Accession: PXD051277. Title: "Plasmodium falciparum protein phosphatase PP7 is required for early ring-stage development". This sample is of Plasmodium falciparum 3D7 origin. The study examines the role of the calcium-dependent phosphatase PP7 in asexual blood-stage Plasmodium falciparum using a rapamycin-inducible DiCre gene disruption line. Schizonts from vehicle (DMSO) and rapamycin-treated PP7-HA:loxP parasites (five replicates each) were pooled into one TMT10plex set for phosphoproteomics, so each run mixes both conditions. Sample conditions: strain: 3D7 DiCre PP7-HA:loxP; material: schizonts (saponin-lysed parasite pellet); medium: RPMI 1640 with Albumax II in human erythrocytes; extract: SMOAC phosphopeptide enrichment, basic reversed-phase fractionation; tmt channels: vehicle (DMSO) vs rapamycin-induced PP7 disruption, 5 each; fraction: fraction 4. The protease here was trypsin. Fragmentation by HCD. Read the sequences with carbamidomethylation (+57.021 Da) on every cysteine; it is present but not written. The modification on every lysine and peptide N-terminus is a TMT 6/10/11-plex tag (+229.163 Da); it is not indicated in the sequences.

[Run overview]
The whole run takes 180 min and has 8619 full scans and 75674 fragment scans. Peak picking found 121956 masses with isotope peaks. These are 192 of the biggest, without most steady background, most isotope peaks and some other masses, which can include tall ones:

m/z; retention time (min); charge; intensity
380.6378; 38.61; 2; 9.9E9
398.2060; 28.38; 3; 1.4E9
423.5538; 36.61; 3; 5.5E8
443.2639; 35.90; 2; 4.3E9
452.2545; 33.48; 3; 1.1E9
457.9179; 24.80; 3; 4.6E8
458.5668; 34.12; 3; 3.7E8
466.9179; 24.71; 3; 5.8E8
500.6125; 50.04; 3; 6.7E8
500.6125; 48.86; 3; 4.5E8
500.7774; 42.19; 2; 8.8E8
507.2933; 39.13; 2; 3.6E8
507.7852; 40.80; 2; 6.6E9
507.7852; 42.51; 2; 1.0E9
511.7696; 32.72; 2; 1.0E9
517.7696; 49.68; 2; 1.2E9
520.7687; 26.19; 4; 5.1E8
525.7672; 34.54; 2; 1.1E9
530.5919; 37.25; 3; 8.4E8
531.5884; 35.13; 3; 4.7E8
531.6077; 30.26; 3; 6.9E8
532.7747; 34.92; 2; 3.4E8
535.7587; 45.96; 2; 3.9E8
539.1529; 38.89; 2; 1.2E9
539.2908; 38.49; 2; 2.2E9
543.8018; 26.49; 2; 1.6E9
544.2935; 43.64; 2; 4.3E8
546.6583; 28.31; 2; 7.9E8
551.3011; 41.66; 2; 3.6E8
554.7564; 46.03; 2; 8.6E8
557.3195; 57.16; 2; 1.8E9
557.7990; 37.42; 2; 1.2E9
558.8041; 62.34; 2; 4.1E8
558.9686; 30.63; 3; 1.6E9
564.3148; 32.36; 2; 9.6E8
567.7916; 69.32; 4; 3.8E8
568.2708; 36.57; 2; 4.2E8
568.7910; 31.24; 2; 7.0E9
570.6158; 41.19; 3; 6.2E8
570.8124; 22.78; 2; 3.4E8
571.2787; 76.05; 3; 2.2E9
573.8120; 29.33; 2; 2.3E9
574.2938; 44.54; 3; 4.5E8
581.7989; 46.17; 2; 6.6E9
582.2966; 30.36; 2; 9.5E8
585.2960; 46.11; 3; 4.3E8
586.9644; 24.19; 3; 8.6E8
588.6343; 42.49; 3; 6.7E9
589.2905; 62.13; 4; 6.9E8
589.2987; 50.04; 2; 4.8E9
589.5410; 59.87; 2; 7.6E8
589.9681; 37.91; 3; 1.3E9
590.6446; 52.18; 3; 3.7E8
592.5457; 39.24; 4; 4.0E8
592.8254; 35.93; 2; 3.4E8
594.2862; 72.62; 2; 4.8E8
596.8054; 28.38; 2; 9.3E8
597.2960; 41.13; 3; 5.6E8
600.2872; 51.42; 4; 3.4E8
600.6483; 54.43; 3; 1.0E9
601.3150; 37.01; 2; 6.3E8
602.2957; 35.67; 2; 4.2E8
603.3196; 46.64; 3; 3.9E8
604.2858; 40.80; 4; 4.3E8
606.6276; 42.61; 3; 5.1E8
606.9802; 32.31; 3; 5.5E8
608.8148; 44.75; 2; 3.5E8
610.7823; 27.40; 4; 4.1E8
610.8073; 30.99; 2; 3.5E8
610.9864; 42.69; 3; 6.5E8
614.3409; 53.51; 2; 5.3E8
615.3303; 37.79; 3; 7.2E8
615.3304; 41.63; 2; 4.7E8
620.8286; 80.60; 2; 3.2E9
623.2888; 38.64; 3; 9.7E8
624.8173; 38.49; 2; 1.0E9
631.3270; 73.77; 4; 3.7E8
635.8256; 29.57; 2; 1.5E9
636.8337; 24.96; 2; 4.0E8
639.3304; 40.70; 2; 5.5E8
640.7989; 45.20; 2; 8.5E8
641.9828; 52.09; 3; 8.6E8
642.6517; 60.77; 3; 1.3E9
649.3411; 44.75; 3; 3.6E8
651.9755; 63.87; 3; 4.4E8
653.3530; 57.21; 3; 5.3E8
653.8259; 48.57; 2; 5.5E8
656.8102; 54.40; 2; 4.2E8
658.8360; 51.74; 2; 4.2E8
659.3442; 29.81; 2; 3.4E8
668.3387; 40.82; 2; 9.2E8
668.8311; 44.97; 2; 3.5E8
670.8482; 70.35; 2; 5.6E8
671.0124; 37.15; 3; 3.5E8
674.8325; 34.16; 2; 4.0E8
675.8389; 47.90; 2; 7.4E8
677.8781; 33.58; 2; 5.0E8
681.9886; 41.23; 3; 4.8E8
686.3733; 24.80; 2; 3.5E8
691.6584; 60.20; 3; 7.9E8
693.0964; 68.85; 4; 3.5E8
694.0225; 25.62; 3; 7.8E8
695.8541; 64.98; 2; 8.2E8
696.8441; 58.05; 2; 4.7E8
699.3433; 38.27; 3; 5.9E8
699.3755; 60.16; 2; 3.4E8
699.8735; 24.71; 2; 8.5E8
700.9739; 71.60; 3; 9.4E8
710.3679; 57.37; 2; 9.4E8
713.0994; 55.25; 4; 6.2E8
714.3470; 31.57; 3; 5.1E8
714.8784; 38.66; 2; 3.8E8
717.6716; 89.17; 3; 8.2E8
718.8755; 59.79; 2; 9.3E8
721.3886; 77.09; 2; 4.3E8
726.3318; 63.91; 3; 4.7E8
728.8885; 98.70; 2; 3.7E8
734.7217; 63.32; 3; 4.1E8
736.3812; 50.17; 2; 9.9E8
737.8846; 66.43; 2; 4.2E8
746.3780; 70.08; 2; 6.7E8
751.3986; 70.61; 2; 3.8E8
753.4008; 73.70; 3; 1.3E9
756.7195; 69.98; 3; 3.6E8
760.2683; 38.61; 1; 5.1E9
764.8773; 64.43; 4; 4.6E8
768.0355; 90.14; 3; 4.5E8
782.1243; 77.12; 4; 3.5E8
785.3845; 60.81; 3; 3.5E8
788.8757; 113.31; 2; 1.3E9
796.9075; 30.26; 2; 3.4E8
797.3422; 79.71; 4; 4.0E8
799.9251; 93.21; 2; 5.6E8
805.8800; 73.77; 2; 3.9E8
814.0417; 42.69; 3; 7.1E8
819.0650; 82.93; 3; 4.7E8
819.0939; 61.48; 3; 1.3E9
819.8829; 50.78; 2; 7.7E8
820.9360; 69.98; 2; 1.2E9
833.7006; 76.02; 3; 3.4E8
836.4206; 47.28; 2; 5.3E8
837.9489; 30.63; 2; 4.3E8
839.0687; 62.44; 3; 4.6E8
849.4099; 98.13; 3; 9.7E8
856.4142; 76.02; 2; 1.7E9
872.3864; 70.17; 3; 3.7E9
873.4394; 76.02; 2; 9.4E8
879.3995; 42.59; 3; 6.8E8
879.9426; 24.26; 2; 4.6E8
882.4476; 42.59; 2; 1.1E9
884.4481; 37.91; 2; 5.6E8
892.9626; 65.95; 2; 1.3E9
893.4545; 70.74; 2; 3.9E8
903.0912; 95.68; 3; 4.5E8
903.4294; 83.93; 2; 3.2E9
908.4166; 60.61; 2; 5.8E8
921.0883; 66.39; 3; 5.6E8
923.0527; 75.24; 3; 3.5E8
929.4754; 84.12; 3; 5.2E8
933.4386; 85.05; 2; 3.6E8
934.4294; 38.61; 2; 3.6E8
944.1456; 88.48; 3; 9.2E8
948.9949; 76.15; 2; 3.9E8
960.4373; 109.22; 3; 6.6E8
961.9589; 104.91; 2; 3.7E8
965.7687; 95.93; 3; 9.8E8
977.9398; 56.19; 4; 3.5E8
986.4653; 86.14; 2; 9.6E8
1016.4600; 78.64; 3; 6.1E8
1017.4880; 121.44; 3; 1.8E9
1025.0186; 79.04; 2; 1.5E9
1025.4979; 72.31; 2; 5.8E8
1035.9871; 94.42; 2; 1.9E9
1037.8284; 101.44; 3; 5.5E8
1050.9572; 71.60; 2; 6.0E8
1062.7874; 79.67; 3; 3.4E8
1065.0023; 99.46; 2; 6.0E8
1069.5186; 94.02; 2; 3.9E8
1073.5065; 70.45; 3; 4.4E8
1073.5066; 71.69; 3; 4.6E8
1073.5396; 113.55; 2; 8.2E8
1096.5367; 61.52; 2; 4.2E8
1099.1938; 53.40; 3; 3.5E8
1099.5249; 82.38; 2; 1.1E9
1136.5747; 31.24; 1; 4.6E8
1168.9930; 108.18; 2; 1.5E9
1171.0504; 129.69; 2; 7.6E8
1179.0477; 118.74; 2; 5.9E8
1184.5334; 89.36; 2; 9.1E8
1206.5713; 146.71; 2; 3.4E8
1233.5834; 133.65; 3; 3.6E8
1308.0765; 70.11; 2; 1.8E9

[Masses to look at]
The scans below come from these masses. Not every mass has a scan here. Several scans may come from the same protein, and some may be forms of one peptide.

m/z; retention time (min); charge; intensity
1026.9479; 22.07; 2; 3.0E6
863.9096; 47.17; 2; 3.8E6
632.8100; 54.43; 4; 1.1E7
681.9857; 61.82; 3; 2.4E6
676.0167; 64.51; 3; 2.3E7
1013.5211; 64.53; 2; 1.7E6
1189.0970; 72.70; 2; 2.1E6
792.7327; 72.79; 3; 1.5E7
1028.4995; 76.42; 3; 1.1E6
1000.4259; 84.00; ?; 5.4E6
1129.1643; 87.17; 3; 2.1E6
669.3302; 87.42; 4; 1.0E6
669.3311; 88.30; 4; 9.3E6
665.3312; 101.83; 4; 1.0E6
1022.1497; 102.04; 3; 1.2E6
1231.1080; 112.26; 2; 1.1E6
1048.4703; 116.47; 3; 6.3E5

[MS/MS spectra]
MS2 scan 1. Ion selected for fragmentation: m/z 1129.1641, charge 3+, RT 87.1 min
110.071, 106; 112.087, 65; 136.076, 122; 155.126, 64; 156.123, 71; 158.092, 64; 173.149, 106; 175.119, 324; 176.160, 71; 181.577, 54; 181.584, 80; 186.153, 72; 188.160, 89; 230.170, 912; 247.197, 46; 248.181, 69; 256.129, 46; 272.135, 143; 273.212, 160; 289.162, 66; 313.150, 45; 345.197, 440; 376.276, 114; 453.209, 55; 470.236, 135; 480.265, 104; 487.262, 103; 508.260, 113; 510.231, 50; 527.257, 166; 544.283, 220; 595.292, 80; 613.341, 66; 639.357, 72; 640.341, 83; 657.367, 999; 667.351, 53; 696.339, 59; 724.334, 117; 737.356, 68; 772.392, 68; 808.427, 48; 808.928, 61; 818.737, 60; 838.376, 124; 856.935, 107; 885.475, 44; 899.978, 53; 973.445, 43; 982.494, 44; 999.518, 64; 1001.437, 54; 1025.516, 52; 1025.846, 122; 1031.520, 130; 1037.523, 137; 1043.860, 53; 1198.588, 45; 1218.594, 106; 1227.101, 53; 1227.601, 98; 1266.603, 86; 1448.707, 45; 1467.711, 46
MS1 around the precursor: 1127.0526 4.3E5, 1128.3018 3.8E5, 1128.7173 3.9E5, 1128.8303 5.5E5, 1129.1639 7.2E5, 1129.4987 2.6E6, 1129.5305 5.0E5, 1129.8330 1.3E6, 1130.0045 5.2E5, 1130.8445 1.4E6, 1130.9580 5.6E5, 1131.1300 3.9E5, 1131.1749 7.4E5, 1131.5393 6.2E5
Ranking:
1. DYSENYERKS(+79.97)IS(+79.97)S(+79.97)ENIDIGPTNR	90%
Source protein: Uncharacterized protein (PF3D7_0825000, C0H4X7)
Matched peaks: [(112.087, "immonium R-NH3"), (136.076, "immonium Y"), (158.092, "y1-NH3"), (175.119, "y1"), (230.170, "cleaved tag"), (256.129, "internal GPT"), (272.135, "y2-NH3"), (289.162, "y2"), (313.150, "internal PTN"), (345.197, "b1"), (470.236, "y4-NH3"), (480.265, "a2"), (487.262, "y4"), (508.260, "b2"), (527.257, "y5-NH3"), (544.283, "y5"), (595.292, "b3"), (639.357, "y6-H2O"), (640.341, "y6-NH3"), (657.367, "y6"), (696.339, "a4"), (724.334, "b4"), (772.392, "y7"), (838.376, "b5"), (856.935, "b10-H3PO4(2+)"), (885.475, "y8"), (973.445, "a6"), (982.494, "y9-NH3"), (999.518, "y9"), (1001.437, "b6")]

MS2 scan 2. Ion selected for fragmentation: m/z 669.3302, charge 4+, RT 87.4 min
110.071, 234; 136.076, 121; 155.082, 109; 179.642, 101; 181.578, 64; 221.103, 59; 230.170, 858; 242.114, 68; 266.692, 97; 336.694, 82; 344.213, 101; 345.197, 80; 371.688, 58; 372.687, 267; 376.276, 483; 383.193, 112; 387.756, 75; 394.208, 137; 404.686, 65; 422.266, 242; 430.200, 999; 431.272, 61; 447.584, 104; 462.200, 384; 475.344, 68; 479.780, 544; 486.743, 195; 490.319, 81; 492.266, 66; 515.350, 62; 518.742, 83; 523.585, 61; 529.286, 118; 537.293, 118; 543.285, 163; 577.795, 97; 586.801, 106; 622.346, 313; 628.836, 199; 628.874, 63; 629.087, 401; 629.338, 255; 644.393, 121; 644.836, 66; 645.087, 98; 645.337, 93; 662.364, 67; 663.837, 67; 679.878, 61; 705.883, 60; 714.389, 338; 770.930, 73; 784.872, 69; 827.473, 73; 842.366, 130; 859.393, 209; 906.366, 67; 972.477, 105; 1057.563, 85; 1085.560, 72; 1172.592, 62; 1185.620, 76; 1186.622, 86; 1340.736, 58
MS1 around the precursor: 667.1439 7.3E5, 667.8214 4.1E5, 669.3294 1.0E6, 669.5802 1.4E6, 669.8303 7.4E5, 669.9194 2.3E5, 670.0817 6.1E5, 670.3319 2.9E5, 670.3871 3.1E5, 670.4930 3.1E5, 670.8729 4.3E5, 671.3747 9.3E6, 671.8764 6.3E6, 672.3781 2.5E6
Ranking:
1. RM(+15.99)CDDLLSPGIDDS(+79.97)IERK	98%
Source protein: Uncharacterized protein (PF3D7_0825000, C0H4X7)
Matched peaks: [(230.170, "cleaved tag"), (242.114, "internal SPG"), (266.692, "y2(2+)"), (376.276, "y1"), (383.193, "internal PGID"), (387.756, "y4(2+)"), (404.686, "b4(2+)"), (422.266, "y5-H3PO4(2+)"), (462.200, "b5(2+)"), (479.780, "y6-H3PO4(2+)"), (515.350, "y2-NH3"), (518.742, "b6(2+)"), (537.293, "y7-H3PO4(2+)"), (622.346, "y9-H3PO4(2+)"), (629.338, "b3-CH4SO"), (644.393, "y3-NH3"), (644.836, "precursor-H3PO4(4+)"), (645.087, "precursor-H3PO4(4+) isotope"), (645.337, "precursor-H3PO4(4+) 2nd isotope"), (714.389, "y11-H3PO4(2+)"), (770.930, "y12-H3PO4(2+)"), (827.473, "y13-H3PO4(2+)"), (859.393, "b5-CH4SO"), (906.366, "b5-NH3"), (972.477, "b6-CH4SO"), (1085.560, "b7-CH4SO"), (1172.592, "b8-CH4SO"), (1340.736, "y10-H3PO4")]

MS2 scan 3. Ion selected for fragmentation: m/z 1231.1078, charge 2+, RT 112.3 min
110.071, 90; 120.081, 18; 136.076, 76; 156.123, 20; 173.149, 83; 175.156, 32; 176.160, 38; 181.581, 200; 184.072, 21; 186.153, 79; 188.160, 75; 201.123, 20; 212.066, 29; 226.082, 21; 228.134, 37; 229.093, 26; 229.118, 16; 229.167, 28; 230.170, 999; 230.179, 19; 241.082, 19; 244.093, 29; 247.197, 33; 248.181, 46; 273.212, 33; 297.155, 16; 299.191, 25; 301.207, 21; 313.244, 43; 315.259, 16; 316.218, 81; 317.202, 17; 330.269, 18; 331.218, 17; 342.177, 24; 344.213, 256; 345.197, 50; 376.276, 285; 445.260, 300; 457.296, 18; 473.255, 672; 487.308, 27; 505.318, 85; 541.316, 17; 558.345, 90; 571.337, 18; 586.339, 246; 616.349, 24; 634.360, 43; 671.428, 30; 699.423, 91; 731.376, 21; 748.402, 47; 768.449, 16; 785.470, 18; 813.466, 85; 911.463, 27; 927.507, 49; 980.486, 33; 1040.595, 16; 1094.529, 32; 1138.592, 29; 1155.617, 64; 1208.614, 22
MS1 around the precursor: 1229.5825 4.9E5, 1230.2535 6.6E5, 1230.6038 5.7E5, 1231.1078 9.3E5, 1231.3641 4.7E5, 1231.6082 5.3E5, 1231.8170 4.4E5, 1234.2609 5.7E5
Ranking:
1. NEILNNLDINS(+79.97)YNEEK as its M+1 isotope	99%
Source protein: Uncharacterized protein (PF3D7_0825000, C0H4X7)
Matched peaks: [(136.076, "immonium Y"), (201.123, "internal LD-CO"), (226.082, "internal NE-H2O"), (228.134, "internal LN"), (229.093, "internal NN"), (229.118, "internal LD"), (230.170, "cleaved tag"), (244.093, "internal NE"), (316.218, "a1"), (342.177, "internal LNN"), (344.213, "b1"), (376.276, "y1"), (445.260, "a2"), (473.255, "b2"), (487.308, "y2-H2O"), (505.318, "y2"), (558.345, "a3"), (586.339, "b3"), (616.349, "y3-H2O"), (634.360, "y3"), (671.428, "a4"), (699.423, "b4"), (731.376, "y4-NH3"), (748.402, "y4"), (785.470, "a5"), (813.466, "b5"), (911.463, "y5"), (927.507, "b6"), (980.486, "y6-H3PO4"), (1040.595, "b7"), (1094.529, "y7-H3PO4"), (1138.592, "b8-NH3"), (1155.617, "b8")]

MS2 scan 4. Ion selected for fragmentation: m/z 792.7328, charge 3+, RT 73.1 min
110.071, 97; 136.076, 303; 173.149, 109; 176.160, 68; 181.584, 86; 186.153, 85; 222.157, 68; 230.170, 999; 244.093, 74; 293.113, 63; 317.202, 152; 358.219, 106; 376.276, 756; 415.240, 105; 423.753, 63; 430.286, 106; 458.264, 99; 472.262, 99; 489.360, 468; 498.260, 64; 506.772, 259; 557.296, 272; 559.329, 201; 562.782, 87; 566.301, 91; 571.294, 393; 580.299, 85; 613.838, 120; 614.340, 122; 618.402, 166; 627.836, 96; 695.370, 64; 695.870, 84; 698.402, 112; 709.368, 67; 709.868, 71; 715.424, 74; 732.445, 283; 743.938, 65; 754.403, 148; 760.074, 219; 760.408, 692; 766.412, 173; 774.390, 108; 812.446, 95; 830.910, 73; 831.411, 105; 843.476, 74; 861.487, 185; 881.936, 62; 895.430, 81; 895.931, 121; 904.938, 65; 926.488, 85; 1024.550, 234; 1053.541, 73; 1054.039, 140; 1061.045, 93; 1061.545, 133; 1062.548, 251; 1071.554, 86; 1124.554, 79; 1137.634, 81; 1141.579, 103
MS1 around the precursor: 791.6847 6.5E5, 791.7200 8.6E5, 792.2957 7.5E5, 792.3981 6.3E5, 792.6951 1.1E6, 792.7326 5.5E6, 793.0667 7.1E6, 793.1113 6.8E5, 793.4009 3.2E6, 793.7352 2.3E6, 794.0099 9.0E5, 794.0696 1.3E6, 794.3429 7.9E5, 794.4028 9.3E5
Ranking:
1. SLERNNS(+79.97)EIYENELK	99%
Source protein: Uncharacterized protein (PF3D7_0825000, C0H4X7)
Matched peaks: [(136.076, "immonium Y"), (230.170, "cleaved tag"), (244.093, "internal EN"), (293.113, "internal YE"), (317.202, "b1"), (358.219, "b4(2+)"), (376.276, "y1"), (415.240, "b5(2+)"), (430.286, "b2"), (472.262, "b6(2+)"), (489.360, "y2"), (506.772, "b7-H3PO4(2+)"), (559.329, "b3"), (571.294, "b8-H3PO4(2+)"), (618.402, "y3"), (627.836, "b9-H3PO4(2+)"), (698.402, "b4-NH3"), (709.368, "b10-H3PO4(2+)"), (709.868, "b10-H3PO4(2+) isotope"), (715.424, "b4"), (732.445, "y4"), (760.074, "precursor-H3PO4(3+)"), (812.446, "b5-NH3"), (830.910, "b12-H3PO4(2+)"), (831.411, "b12-H3PO4(2+) isotope"), (843.476, "y5-H2O"), (861.487, "y5"), (895.430, "b13-H3PO4(2+)"), (895.931, "b13-H3PO4(2+) isotope"), (926.488, "b6-NH3"), (1024.550, "y6"), (1137.634, "y7"), (1141.579, "b8-H3PO4")]

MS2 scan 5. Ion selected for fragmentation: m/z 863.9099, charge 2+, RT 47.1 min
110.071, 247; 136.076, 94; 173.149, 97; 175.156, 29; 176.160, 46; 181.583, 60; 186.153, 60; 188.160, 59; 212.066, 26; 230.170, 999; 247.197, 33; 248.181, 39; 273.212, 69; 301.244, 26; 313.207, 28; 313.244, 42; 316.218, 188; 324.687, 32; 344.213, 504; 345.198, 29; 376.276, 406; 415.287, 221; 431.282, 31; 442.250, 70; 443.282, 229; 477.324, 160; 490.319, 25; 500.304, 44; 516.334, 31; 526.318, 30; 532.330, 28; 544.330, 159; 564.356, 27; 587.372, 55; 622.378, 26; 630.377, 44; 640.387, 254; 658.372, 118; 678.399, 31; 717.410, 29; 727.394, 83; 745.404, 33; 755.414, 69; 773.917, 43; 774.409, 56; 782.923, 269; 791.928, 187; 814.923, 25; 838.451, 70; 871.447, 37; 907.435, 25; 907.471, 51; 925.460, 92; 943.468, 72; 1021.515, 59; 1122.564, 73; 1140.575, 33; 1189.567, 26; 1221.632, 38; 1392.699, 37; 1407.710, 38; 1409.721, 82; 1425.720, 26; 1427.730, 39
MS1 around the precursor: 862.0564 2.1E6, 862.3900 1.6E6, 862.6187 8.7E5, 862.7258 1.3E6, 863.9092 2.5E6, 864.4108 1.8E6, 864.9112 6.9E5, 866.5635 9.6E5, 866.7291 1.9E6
Ranking:
1. NVTNS(+79.97)M(+15.99)DYTK	99%
Source protein: Uncharacterized protein (PF3D7_0825000, C0H4X7)
Matched peaks: [(136.076, "immonium Y"), (230.170, "cleaved tag"), (316.218, "a1"), (344.213, "b1"), (376.276, "y1"), (415.287, "a2"), (443.282, "b2"), (477.324, "y2"), (516.334, "a3"), (526.318, "b3-H2O"), (544.330, "b3"), (622.378, "y3-H2O"), (630.377, "a4"), (640.387, "y3"), (658.372, "b4"), (727.394, "b5-H3PO4"), (755.414, "y4"), (814.923, "precursor-H3PO4(2+)"), (838.451, "y5-CH4SO")]

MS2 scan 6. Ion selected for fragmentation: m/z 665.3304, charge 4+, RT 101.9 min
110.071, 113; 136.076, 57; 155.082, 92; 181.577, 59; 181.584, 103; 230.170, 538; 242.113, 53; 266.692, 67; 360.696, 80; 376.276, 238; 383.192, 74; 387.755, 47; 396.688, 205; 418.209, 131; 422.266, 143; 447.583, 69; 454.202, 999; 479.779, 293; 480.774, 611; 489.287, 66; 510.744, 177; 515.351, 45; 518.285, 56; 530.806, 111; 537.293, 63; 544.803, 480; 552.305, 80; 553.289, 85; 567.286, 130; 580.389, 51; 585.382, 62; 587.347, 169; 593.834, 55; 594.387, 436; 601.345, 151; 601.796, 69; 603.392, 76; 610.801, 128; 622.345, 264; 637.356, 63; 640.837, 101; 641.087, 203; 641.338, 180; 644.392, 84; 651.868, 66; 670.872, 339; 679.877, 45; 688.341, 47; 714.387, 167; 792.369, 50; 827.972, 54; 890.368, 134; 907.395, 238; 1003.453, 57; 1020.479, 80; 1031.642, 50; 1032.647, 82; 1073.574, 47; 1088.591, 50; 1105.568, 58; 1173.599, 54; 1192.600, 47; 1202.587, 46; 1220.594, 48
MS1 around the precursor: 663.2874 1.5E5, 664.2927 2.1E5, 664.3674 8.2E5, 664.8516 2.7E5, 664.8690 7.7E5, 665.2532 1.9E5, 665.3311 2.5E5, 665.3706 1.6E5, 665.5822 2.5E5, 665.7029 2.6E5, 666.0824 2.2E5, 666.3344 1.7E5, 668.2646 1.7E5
Against scan 2, the neutral mass is about 16.00 Da lighter. Recurring here: scan 2's y1, y2(2+) and y4(2+). Shifted by that mass, divided by the ion's charge: that scan's b4(2+) to 396.688, b5(2+) to 454.202, b6(2+) to 510.744.
Ranking:
1. RMCDDLLSPGIDDS(+79.97)IERK	99%
Source protein: Uncharacterized protein (PF3D7_0825000, C0H4X7)
Matched peaks: [(155.082, "internal PG"), (230.170, "cleaved tag"), (242.113, "internal SPG"), (266.692, "y2(2+)"), (376.276, "y1"), (383.192, "internal PGID"), (387.755, "y4(2+)"), (396.688, "b4(2+)"), (422.266, "y5-H3PO4(2+)"), (454.202, "b5(2+)"), (479.779, "y6-H3PO4(2+)"), (510.744, "b6(2+)"), (515.351, "y2-NH3"), (537.293, "y7-H3PO4(2+)"), (567.286, "b7(2+)"), (593.834, "y8-H3PO4(2+)"), (601.796, "b8-H2O(2+)"), (610.801, "b8(2+)"), (622.345, "y9-H3PO4(2+)"), (640.837, "precursor-H3PO4(4+)"), (641.087, "precursor-H3PO4(4+) isotope"), (641.338, "precursor-H3PO4(4+) 2nd isotope"), (644.392, "y3-NH3"), (670.872, "y10-H3PO4(2+)"), (714.387, "y11-H3PO4(2+)"), (792.369, "b4"), (890.368, "b5-NH3"), (907.395, "b5"), (1003.453, "b6-NH3"), (1020.479, "b6"), (1073.574, "y7-H3PO4"), (1192.600, "a8"), (1202.587, "b8-H2O"), (1220.594, "b8")]

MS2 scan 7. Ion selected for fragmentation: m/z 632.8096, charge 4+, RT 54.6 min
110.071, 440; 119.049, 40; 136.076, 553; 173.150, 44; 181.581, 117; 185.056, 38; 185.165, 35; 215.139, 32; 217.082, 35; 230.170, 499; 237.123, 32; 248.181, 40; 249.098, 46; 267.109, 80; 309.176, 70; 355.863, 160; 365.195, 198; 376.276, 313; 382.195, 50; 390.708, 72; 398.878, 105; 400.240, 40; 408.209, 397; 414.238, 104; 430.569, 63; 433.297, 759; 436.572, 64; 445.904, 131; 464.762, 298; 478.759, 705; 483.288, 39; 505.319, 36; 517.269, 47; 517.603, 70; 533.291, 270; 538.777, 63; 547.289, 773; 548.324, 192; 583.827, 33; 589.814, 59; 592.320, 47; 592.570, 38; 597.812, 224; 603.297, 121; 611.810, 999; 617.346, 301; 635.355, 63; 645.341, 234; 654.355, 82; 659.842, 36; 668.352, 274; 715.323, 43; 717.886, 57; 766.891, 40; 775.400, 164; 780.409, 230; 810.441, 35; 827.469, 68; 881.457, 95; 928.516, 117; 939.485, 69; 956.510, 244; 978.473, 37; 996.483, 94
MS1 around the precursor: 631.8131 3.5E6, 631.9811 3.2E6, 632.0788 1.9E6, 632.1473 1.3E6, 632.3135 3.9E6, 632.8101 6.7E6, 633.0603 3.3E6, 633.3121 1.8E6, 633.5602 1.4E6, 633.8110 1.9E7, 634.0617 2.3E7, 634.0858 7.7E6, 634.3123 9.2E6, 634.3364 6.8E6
Ranking:
1. RNVNNEHELVDTYS(+79.97)DGK	99%
Source protein: Uncharacterized protein (PF3D7_0825000, C0H4X7)
Matched peaks: [(110.071, "immonium H"), (136.076, "immonium Y"), (217.082, "internal DT"), (230.170, "cleaved tag"), (249.098, "internal EH-H2O"), (267.109, "internal EH"), (309.176, "y4-H3PO4(2+)"), (365.195, "b7(3+)"), (376.276, "y1"), (390.708, "y5-H3PO4(2+)"), (408.209, "b8(3+)"), (414.238, "b5(2+)"), (433.297, "y2"), (445.904, "b9(3+)"), (478.759, "b6(2+)"), (483.288, "b2-NH3"), (517.269, "b11(3+)"), (517.603, "b11(3+) isotope"), (538.777, "b7-NH3(2+)"), (547.289, "b7(2+)"), (548.324, "y3"), (603.297, "b8-NH3(2+)"), (611.810, "b8(2+)"), (617.346, "y4-H3PO4"), (659.842, "b9-NH3(2+)"), (668.352, "b9(2+)"), (715.323, "y4"), (717.886, "b10(2+)"), (766.891, "b11-NH3(2+)"), (775.400, "b11(2+)"), (780.409, "y5-H3PO4"), (810.441, "b5-NH3"), (827.469, "b5"), (881.457, "y6-H3PO4"), (928.516, "a6"), (939.485, "b6-NH3"), (956.510, "b6"), (996.483, "y7-H3PO4")]

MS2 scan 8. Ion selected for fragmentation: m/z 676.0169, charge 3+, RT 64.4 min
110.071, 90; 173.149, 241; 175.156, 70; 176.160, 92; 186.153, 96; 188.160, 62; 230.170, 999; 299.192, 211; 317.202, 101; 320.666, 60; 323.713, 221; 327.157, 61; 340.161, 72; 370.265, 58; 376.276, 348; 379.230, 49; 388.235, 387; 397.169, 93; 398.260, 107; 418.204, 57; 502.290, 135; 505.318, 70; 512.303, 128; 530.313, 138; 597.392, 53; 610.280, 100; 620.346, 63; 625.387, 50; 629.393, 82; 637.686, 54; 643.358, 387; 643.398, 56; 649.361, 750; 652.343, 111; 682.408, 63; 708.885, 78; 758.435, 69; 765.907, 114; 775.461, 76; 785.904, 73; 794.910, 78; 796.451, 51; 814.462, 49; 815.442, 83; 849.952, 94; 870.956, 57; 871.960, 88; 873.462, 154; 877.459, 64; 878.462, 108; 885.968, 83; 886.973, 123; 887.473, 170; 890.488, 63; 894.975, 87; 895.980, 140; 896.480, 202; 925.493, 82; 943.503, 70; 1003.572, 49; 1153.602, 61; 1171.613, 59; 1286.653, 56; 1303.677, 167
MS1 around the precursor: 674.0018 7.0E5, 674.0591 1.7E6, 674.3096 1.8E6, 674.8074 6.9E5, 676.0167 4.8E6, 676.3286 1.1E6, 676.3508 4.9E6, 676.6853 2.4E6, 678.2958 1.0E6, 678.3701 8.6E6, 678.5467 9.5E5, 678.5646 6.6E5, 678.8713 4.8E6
Ranking:
1. S(+79.97)VNIGNEIDENRK	99%
Source protein: Uncharacterized protein (PF3D7_0825000, C0H4X7)
Matched peaks: [(230.170, "cleaved tag"), (323.713, "y3(2+)"), (376.276, "y1"), (379.230, "y4-H2O(2+)"), (388.235, "y4(2+)"), (397.169, "b1"), (398.260, "b2-H3PO4"), (502.290, "y6(2+)"), (512.303, "b3-H3PO4"), (610.280, "b3"), (625.387, "b4-H3PO4"), (629.393, "y3-NH3"), (643.358, "precursor-H3PO4(3+)"), (652.343, "y9(2+)"), (682.408, "b5-H3PO4"), (708.885, "y10(2+)"), (758.435, "y4-NH3"), (765.907, "y11(2+)"), (775.461, "y4"), (796.451, "b6-H3PO4"), (815.442, "y12(2+)"), (873.462, "y5-NH3"), (890.488, "y5"), (925.493, "b7-H3PO4"), (1003.572, "y6"), (1153.602, "b9-H3PO4"), (1286.653, "y9-NH3"), (1303.677, "y9")]

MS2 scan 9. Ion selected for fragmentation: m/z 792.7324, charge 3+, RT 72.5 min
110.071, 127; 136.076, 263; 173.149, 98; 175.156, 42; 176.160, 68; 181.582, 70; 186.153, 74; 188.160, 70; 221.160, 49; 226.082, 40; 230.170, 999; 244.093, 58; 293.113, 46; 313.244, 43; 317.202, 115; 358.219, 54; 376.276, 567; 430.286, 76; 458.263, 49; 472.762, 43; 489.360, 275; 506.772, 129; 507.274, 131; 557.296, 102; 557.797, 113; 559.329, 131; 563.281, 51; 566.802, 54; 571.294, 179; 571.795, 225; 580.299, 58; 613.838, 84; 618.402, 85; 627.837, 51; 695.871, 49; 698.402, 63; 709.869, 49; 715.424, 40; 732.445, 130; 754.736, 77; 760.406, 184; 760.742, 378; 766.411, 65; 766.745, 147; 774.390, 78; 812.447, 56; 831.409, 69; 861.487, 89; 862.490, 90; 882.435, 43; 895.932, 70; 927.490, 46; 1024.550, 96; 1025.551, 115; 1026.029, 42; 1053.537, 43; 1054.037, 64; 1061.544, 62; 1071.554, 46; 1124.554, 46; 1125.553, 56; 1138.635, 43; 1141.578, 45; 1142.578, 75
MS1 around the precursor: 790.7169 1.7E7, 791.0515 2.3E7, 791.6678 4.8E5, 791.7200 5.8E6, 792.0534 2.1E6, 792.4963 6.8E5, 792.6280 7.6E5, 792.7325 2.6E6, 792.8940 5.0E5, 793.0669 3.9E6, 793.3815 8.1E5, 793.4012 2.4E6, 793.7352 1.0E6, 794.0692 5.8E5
Same precursor as scan 4. Shared peaks include that scan's b4, b4(2+), y1, y2, y3, y4, y5 and y6.
Ranking:
1. SLERNNS(+79.97)EIYENELK	99%
Source protein: Uncharacterized protein (PF3D7_0825000, C0H4X7)
Matched peaks: [(136.076, "immonium Y"), (230.170, "cleaved tag"), (317.202, "b1"), (358.219, "b4(2+)"), (376.276, "y1"), (430.286, "b2"), (489.360, "y2"), (506.772, "b7-H3PO4(2+)"), (507.274, "b7-H3PO4(2+) isotope"), (559.329, "b3"), (571.294, "b8-H3PO4(2+)"), (571.795, "b8-H3PO4(2+) isotope"), (618.402, "y3"), (627.837, "b9-H3PO4(2+)"), (698.402, "b4-NH3"), (715.424, "b4"), (732.445, "y4"), (812.447, "b5-NH3"), (861.487, "y5"), (862.490, "y5 isotope"), (1024.550, "y6"), (1025.551, "y6 isotope"), (1141.578, "b8-H3PO4")]

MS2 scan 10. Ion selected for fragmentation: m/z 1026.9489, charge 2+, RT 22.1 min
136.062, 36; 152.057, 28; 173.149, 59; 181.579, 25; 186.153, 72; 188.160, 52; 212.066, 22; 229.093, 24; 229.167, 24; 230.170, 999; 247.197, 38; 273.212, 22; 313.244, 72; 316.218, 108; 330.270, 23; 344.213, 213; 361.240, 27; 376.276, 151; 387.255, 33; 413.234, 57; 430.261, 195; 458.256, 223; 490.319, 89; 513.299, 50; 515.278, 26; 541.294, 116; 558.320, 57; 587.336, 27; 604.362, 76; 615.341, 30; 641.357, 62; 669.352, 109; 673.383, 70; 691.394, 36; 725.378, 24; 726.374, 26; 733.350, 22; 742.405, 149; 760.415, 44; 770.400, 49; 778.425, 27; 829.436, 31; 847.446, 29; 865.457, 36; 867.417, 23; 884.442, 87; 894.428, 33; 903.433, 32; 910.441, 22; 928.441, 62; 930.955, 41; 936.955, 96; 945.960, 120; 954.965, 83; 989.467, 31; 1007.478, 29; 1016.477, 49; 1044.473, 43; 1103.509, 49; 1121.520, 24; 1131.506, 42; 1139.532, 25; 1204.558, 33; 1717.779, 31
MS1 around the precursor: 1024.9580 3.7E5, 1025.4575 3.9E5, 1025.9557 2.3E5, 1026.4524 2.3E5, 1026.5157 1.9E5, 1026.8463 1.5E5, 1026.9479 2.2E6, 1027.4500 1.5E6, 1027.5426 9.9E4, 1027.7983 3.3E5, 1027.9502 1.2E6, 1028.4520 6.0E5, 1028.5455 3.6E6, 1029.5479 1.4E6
Ranking:
1. NNM(+15.99)QT(+79.97)NCSSSNNK	80%
2. NNM(+15.99)QTNCS(+79.97)SSNNK	10%
Source protein: Uncharacterized protein (PF3D7_0825000, C0H4X7)
Matched peaks (best match): [(230.170, "cleaved tag"), (316.218, "a1"), (344.213, "b1"), (376.276, "y1"), (430.261, "a2"), (458.256, "b2"), (490.319, "y2"), (541.294, "b3-CH4SO"), (587.336, "y3-NH3"), (604.362, "y3"), (669.352, "b4-CH4SO"), (673.383, "y4-H2O"), (691.394, "y4"), (733.350, "b4"), (760.415, "y5-H2O"), (778.425, "y5"), (847.446, "y6-H2O"), (865.457, "y6"), (1007.478, "y7-H2O"), (1121.520, "y8-H2O"), (1139.532, "y8")]

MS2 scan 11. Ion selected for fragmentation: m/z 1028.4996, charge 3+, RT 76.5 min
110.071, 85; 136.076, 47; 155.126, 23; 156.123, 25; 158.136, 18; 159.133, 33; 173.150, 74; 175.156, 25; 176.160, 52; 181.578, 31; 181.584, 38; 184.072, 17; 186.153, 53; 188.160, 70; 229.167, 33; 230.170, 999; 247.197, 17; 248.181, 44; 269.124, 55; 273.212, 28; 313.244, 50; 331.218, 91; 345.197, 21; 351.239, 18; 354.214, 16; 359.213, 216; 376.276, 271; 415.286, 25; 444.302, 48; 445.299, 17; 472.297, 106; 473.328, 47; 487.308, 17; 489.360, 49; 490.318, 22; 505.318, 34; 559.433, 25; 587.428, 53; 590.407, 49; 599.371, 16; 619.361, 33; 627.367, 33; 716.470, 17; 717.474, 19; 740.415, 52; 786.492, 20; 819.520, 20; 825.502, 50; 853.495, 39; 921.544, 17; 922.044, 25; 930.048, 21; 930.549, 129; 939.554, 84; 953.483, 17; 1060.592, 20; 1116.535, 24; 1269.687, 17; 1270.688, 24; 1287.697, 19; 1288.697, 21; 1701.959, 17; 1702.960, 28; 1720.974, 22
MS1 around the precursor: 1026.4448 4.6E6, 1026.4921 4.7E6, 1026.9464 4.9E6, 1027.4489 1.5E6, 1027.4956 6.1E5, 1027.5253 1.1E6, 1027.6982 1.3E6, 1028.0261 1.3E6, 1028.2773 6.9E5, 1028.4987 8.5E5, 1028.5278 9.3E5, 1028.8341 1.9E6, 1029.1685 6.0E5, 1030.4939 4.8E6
Ranking:
1. ELPNGIPDGKPNDM(+15.99)SS(+79.97)EENEK	45%
2. ELPNGIPDGKPNDM(+15.99)S(+79.97)SEENEK	45%
Source protein: Uncharacterized protein (PF3D7_0825000, C0H4X7)
Matched peaks (best match): [(230.170, "cleaved tag"), (269.124, "internal PNG"), (331.218, "a1"), (359.213, "b1"), (376.276, "y1"), (444.302, "a2"), (472.297, "b2"), (487.308, "y2-H2O"), (505.318, "y2"), (619.361, "y3"), (627.367, "internal PDGK"), (740.415, "b5"), (825.502, "a6"), (853.495, "b6")]

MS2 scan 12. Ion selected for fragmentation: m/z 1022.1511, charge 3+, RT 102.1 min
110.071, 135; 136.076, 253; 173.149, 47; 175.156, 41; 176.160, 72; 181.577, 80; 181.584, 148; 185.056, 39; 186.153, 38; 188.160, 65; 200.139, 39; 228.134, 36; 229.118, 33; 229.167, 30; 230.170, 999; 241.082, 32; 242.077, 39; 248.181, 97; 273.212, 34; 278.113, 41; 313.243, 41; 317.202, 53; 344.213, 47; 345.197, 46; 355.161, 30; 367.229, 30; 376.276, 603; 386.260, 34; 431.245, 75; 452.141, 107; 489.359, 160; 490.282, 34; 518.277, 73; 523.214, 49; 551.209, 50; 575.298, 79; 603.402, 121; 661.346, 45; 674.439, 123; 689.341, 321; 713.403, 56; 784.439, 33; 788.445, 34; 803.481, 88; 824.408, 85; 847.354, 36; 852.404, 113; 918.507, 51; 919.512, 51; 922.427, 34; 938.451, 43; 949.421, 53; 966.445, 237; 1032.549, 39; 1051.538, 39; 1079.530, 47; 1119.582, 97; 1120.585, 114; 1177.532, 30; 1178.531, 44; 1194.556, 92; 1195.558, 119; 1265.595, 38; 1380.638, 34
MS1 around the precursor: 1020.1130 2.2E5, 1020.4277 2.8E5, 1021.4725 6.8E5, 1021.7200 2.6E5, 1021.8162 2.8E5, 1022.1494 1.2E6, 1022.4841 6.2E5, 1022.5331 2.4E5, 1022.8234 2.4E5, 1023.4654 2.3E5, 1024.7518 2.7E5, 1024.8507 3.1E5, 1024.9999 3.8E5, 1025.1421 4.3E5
Ranking:
1. SNSGNYNIDANLS(+79.97)DGISNDEANLK as its M+1 isotope	95%
Source protein: Uncharacterized protein (PF3D7_0825000, C0H4X7)
Matched peaks: [(136.076, "immonium Y"), (200.139, "internal NI-CO"), (228.134, "internal NI"), (229.118, "internal ID"), (230.170, "cleaved tag"), (278.113, "internal NY"), (317.202, "b1"), (376.276, "y1"), (431.245, "b2"), (489.359, "y2"), (490.282, "a3"), (518.277, "b3"), (575.298, "b4"), (603.402, "y3"), (661.346, "a5"), (674.439, "y4"), (689.341, "b5"), (803.481, "y5"), (824.408, "a6"), (852.404, "b6"), (918.507, "y6"), (919.512, "y6 isotope"), (938.451, "a7"), (949.421, "b7-NH3"), (966.445, "b7"), (1032.549, "y7"), (1051.538, "a8"), (1079.530, "b8"), (1119.582, "y8"), (1120.585, "y8 isotope"), (1177.532, "b9-NH3"), (1178.531, "b9-NH3 isotope"), (1194.556, "b9"), (1195.558, "b9 isotope"), (1265.595, "b10")]

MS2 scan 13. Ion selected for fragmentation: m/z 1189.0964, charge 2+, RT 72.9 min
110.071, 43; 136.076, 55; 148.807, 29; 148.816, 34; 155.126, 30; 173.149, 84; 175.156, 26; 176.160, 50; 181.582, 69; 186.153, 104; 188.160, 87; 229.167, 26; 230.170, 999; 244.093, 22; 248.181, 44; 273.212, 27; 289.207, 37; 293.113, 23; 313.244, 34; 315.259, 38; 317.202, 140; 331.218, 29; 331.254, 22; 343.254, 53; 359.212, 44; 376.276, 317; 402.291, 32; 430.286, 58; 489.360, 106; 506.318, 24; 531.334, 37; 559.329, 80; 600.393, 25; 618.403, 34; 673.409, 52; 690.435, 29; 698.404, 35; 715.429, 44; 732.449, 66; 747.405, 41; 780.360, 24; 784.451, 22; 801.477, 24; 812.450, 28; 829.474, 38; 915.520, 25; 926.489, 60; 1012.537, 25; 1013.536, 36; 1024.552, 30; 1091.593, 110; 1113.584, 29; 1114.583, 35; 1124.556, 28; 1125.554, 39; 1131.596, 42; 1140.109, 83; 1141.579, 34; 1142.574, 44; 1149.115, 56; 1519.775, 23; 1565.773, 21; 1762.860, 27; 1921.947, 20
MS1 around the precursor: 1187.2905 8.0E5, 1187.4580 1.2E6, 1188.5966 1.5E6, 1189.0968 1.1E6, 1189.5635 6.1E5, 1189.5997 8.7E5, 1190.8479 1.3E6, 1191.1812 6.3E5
Ranking:
1. SLERNNS(+79.97)EIYENELK as its M+1 isotope	85%
2. SLERNNSEIY(+79.97)ENELK as its M+1 isotope	15%
Source protein: Uncharacterized protein (PF3D7_0825000, C0H4X7)
Matched peaks (best match): [(136.076, "immonium Y"), (230.170, "cleaved tag"), (289.207, "a1"), (317.202, "b1"), (376.276, "y1"), (402.291, "a2"), (430.286, "b2"), (489.360, "y2"), (531.334, "a3"), (559.329, "b3"), (600.393, "y3-H2O"), (618.403, "y3"), (698.404, "b4-NH3"), (715.429, "b4"), (732.449, "y4"), (801.477, "a5"), (812.450, "b5-NH3"), (829.474, "b5"), (926.489, "b6-NH3"), (1012.537, "b7-H3PO4"), (1013.536, "b7-H3PO4 isotope"), (1024.552, "y6"), (1141.579, "b8-H3PO4"), (1142.574, "b8-H3PO4 isotope")]

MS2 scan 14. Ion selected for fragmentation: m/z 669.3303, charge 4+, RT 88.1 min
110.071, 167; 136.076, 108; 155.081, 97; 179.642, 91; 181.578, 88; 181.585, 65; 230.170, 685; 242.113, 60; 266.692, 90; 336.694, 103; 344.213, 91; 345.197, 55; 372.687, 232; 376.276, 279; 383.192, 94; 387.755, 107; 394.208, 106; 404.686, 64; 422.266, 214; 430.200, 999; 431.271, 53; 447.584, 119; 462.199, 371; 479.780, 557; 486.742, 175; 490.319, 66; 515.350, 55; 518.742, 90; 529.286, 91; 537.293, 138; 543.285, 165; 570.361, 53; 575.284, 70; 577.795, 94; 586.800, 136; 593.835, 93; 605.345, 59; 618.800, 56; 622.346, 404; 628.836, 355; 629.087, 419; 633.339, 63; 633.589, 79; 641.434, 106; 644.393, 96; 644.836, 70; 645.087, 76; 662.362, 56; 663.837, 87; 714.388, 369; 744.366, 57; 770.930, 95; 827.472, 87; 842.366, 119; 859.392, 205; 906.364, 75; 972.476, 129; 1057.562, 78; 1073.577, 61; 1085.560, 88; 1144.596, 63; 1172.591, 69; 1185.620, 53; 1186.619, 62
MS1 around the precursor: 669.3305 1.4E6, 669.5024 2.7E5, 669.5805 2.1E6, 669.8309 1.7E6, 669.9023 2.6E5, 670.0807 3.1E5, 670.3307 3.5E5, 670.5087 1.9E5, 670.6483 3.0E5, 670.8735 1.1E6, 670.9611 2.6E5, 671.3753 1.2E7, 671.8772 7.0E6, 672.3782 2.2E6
The same precursor as scan 2. Recurring here: scan 2's b4(2+), b5(2+), b6(2+), y1, y2(2+) and y4(2+).
Ranking:
1. RM(+15.99)CDDLLSPGIDDS(+79.97)IERK	99%
Source protein: Uncharacterized protein (PF3D7_0825000, C0H4X7)
Matched peaks: [(230.170, "cleaved tag"), (242.113, "internal SPG"), (266.692, "y2(2+)"), (376.276, "y1"), (383.192, "internal PGID"), (387.755, "y4(2+)"), (404.686, "b4(2+)"), (422.266, "y5-H3PO4(2+)"), (462.199, "b5(2+)"), (479.780, "y6-H3PO4(2+)"), (515.350, "y2-NH3"), (518.742, "b6(2+)"), (537.293, "y7-H3PO4(2+)"), (575.284, "b7(2+)"), (593.835, "y8-H3PO4(2+)"), (618.800, "b8(2+)"), (622.346, "y9-H3PO4(2+)"), (644.393, "y3-NH3"), (644.836, "precursor-H3PO4(4+)"), (645.087, "precursor-H3PO4(4+) isotope"), (714.388, "y11-H3PO4(2+)"), (744.366, "b4-CH4SO"), (770.930, "y12-H3PO4(2+)"), (827.472, "y13-H3PO4(2+)"), (859.392, "b5-CH4SO"), (906.364, "b5-NH3"), (972.476, "b6-CH4SO"), (1073.577, "y7-H3PO4"), (1085.560, "b7-CH4SO"), (1172.591, "b8-CH4SO")]

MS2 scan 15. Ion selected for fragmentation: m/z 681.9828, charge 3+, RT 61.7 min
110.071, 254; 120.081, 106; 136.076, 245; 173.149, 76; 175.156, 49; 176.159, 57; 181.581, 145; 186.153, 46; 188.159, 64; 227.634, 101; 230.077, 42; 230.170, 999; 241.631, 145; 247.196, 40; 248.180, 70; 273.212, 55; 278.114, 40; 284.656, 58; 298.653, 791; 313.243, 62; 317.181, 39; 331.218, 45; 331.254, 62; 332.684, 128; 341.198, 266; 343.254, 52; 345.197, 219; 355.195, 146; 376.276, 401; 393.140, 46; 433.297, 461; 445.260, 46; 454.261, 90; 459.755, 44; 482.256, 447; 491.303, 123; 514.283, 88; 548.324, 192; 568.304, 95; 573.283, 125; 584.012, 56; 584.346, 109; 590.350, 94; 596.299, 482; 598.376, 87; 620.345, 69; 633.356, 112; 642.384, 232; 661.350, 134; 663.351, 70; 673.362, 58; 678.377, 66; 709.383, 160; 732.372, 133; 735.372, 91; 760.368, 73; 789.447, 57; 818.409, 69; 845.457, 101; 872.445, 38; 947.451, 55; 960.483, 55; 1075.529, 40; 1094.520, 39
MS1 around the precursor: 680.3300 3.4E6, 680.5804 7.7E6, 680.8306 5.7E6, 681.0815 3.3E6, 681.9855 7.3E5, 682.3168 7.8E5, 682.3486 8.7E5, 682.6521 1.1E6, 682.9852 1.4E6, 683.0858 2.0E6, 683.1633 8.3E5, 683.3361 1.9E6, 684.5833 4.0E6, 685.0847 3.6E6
Ranking:
1. DHNIYNDLS(+79.97)DDGK	99%
Source protein: Uncharacterized protein (PF3D7_0825000, C0H4X7)
Matched peaks: [(110.071, "immonium H"), (136.076, "immonium Y"), (230.077, "internal ND"), (230.170, "cleaved tag"), (241.631, "b2(2+)"), (278.114, "internal YN"), (298.653, "b3(2+)"), (345.197, "b1"), (355.195, "b4(2+)"), (376.276, "y1"), (393.140, "internal YND"), (433.297, "y2"), (454.261, "a2"), (482.256, "b2"), (548.324, "y3"), (568.304, "a3"), (596.299, "b3"), (663.351, "y4"), (709.383, "b4"), (732.372, "y5-H3PO4"), (845.457, "y6-H3PO4"), (872.445, "b5"), (960.483, "y7-H3PO4")]

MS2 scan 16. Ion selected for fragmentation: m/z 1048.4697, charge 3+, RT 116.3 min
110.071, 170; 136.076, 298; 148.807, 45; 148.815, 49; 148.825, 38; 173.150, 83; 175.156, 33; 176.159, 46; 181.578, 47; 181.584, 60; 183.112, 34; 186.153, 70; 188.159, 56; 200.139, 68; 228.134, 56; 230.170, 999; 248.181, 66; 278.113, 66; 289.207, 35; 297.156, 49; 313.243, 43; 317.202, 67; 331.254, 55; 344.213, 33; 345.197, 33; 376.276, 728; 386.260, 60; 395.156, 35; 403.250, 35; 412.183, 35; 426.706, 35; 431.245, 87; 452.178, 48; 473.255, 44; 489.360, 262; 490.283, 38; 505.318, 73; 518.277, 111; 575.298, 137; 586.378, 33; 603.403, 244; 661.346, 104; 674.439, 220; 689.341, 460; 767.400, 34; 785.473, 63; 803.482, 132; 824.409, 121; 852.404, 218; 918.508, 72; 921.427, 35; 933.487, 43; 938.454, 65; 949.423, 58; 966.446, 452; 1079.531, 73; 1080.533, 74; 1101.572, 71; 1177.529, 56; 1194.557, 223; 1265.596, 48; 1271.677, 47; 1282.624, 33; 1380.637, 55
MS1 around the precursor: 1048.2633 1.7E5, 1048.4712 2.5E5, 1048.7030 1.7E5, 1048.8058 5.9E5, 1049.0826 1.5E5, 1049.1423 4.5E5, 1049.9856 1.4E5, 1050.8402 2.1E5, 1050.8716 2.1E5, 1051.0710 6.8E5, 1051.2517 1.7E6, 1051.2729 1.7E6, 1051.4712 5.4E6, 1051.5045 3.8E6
Ranking:
1. SNSGNYNIDANLS(+79.97)DGIS(+79.97)NDEANLK	99%
Source protein: Uncharacterized protein (PF3D7_0825000, C0H4X7)
Matched peaks: [(136.076, "immonium Y"), (200.139, "internal NI-CO"), (228.134, "internal NI"), (230.170, "cleaved tag"), (278.113, "internal NY"), (289.207, "a1"), (317.202, "b1"), (376.276, "y1"), (403.250, "a2"), (431.245, "b2"), (489.360, "y2"), (490.283, "a3"), (518.277, "b3"), (575.298, "b4"), (586.378, "y3-NH3"), (603.403, "y3"), (661.346, "a5"), (674.439, "y4"), (689.341, "b5"), (785.473, "y5-H2O"), (803.482, "y5"), (824.409, "a6"), (852.404, "b6"), (918.508, "y6"), (938.454, "a7"), (949.423, "b7-NH3"), (966.446, "b7"), (1079.531, "b8"), (1080.533, "b8 isotope"), (1101.572, "y8-H3PO4"), (1177.529, "b9-NH3"), (1194.557, "b9"), (1265.596, "b10"), (1271.677, "y10-H3PO4")]

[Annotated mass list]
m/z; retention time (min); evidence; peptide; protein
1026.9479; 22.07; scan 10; NNM(+15.99)QT(+79.97)NCSSSNNK (site uncertain); Uncharacterized protein (C0H4X7)
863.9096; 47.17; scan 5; NVTNS(+79.97)M(+15.99)DYTK; Uncharacterized protein (C0H4X7)
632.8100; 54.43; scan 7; RNVNNEHELVDTYS(+79.97)DGK; Uncharacterized protein (C0H4X7)
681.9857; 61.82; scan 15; DHNIYNDLS(+79.97)DDGK; Uncharacterized protein (C0H4X7)
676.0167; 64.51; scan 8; S(+79.97)VNIGNEIDENRK; Uncharacterized protein (C0H4X7)
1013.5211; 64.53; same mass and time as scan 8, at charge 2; S(+79.97)VNIGNEIDENRK; Uncharacterized protein (C0H4X7)
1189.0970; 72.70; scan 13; SLERNNS(+79.97)EIYENELK as its M+1 isotope (site uncertain); Uncharacterized protein (C0H4X7)
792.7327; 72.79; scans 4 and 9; SLERNNS(+79.97)EIYENELK; Uncharacterized protein (C0H4X7)
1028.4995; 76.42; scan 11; ELPNGIPDGKPNDM(+15.99)SS(+79.97)EENEK (site uncertain); Uncharacterized protein (C0H4X7)
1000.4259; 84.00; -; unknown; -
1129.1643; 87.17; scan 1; DYSENYERKS(+79.97)IS(+79.97)S(+79.97)ENIDIGPTNR; Uncharacterized protein (C0H4X7)
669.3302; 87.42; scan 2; RM(+15.99)CDDLLSPGIDDS(+79.97)IERK; Uncharacterized protein (C0H4X7)
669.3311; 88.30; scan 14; RM(+15.99)CDDLLSPGIDDS(+79.97)IERK; Uncharacterized protein (C0H4X7)
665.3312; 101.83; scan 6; RMCDDLLSPGIDDS(+79.97)IERK; Uncharacterized protein (C0H4X7)
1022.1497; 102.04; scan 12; SNSGNYNIDANLS(+79.97)DGISNDEANLK as its M+1 isotope; Uncharacterized protein (C0H4X7)
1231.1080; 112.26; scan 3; NEILNNLDINS(+79.97)YNEEK as its M+1 isotope; Uncharacterized protein (C0H4X7)
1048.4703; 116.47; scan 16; SNSGNYNIDANLS(+79.97)DGIS(+79.97)NDEANLK; Uncharacterized protein (C0H4X7)

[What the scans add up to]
- Scans 1, 2, 3, 4, 5, 6, 7, 8, 9, 10, 11, 12, 13, 14, 15 and 16: 11 peptides of Uncharacterized protein (PF3D7_0825000, C0H4X7). These scans cover residues 331-346, 382-394, 442-456, 491-513, 596-629, 749-761, 848-860, 943-960, 972-988 and 1072-1092 of its 1664 residues.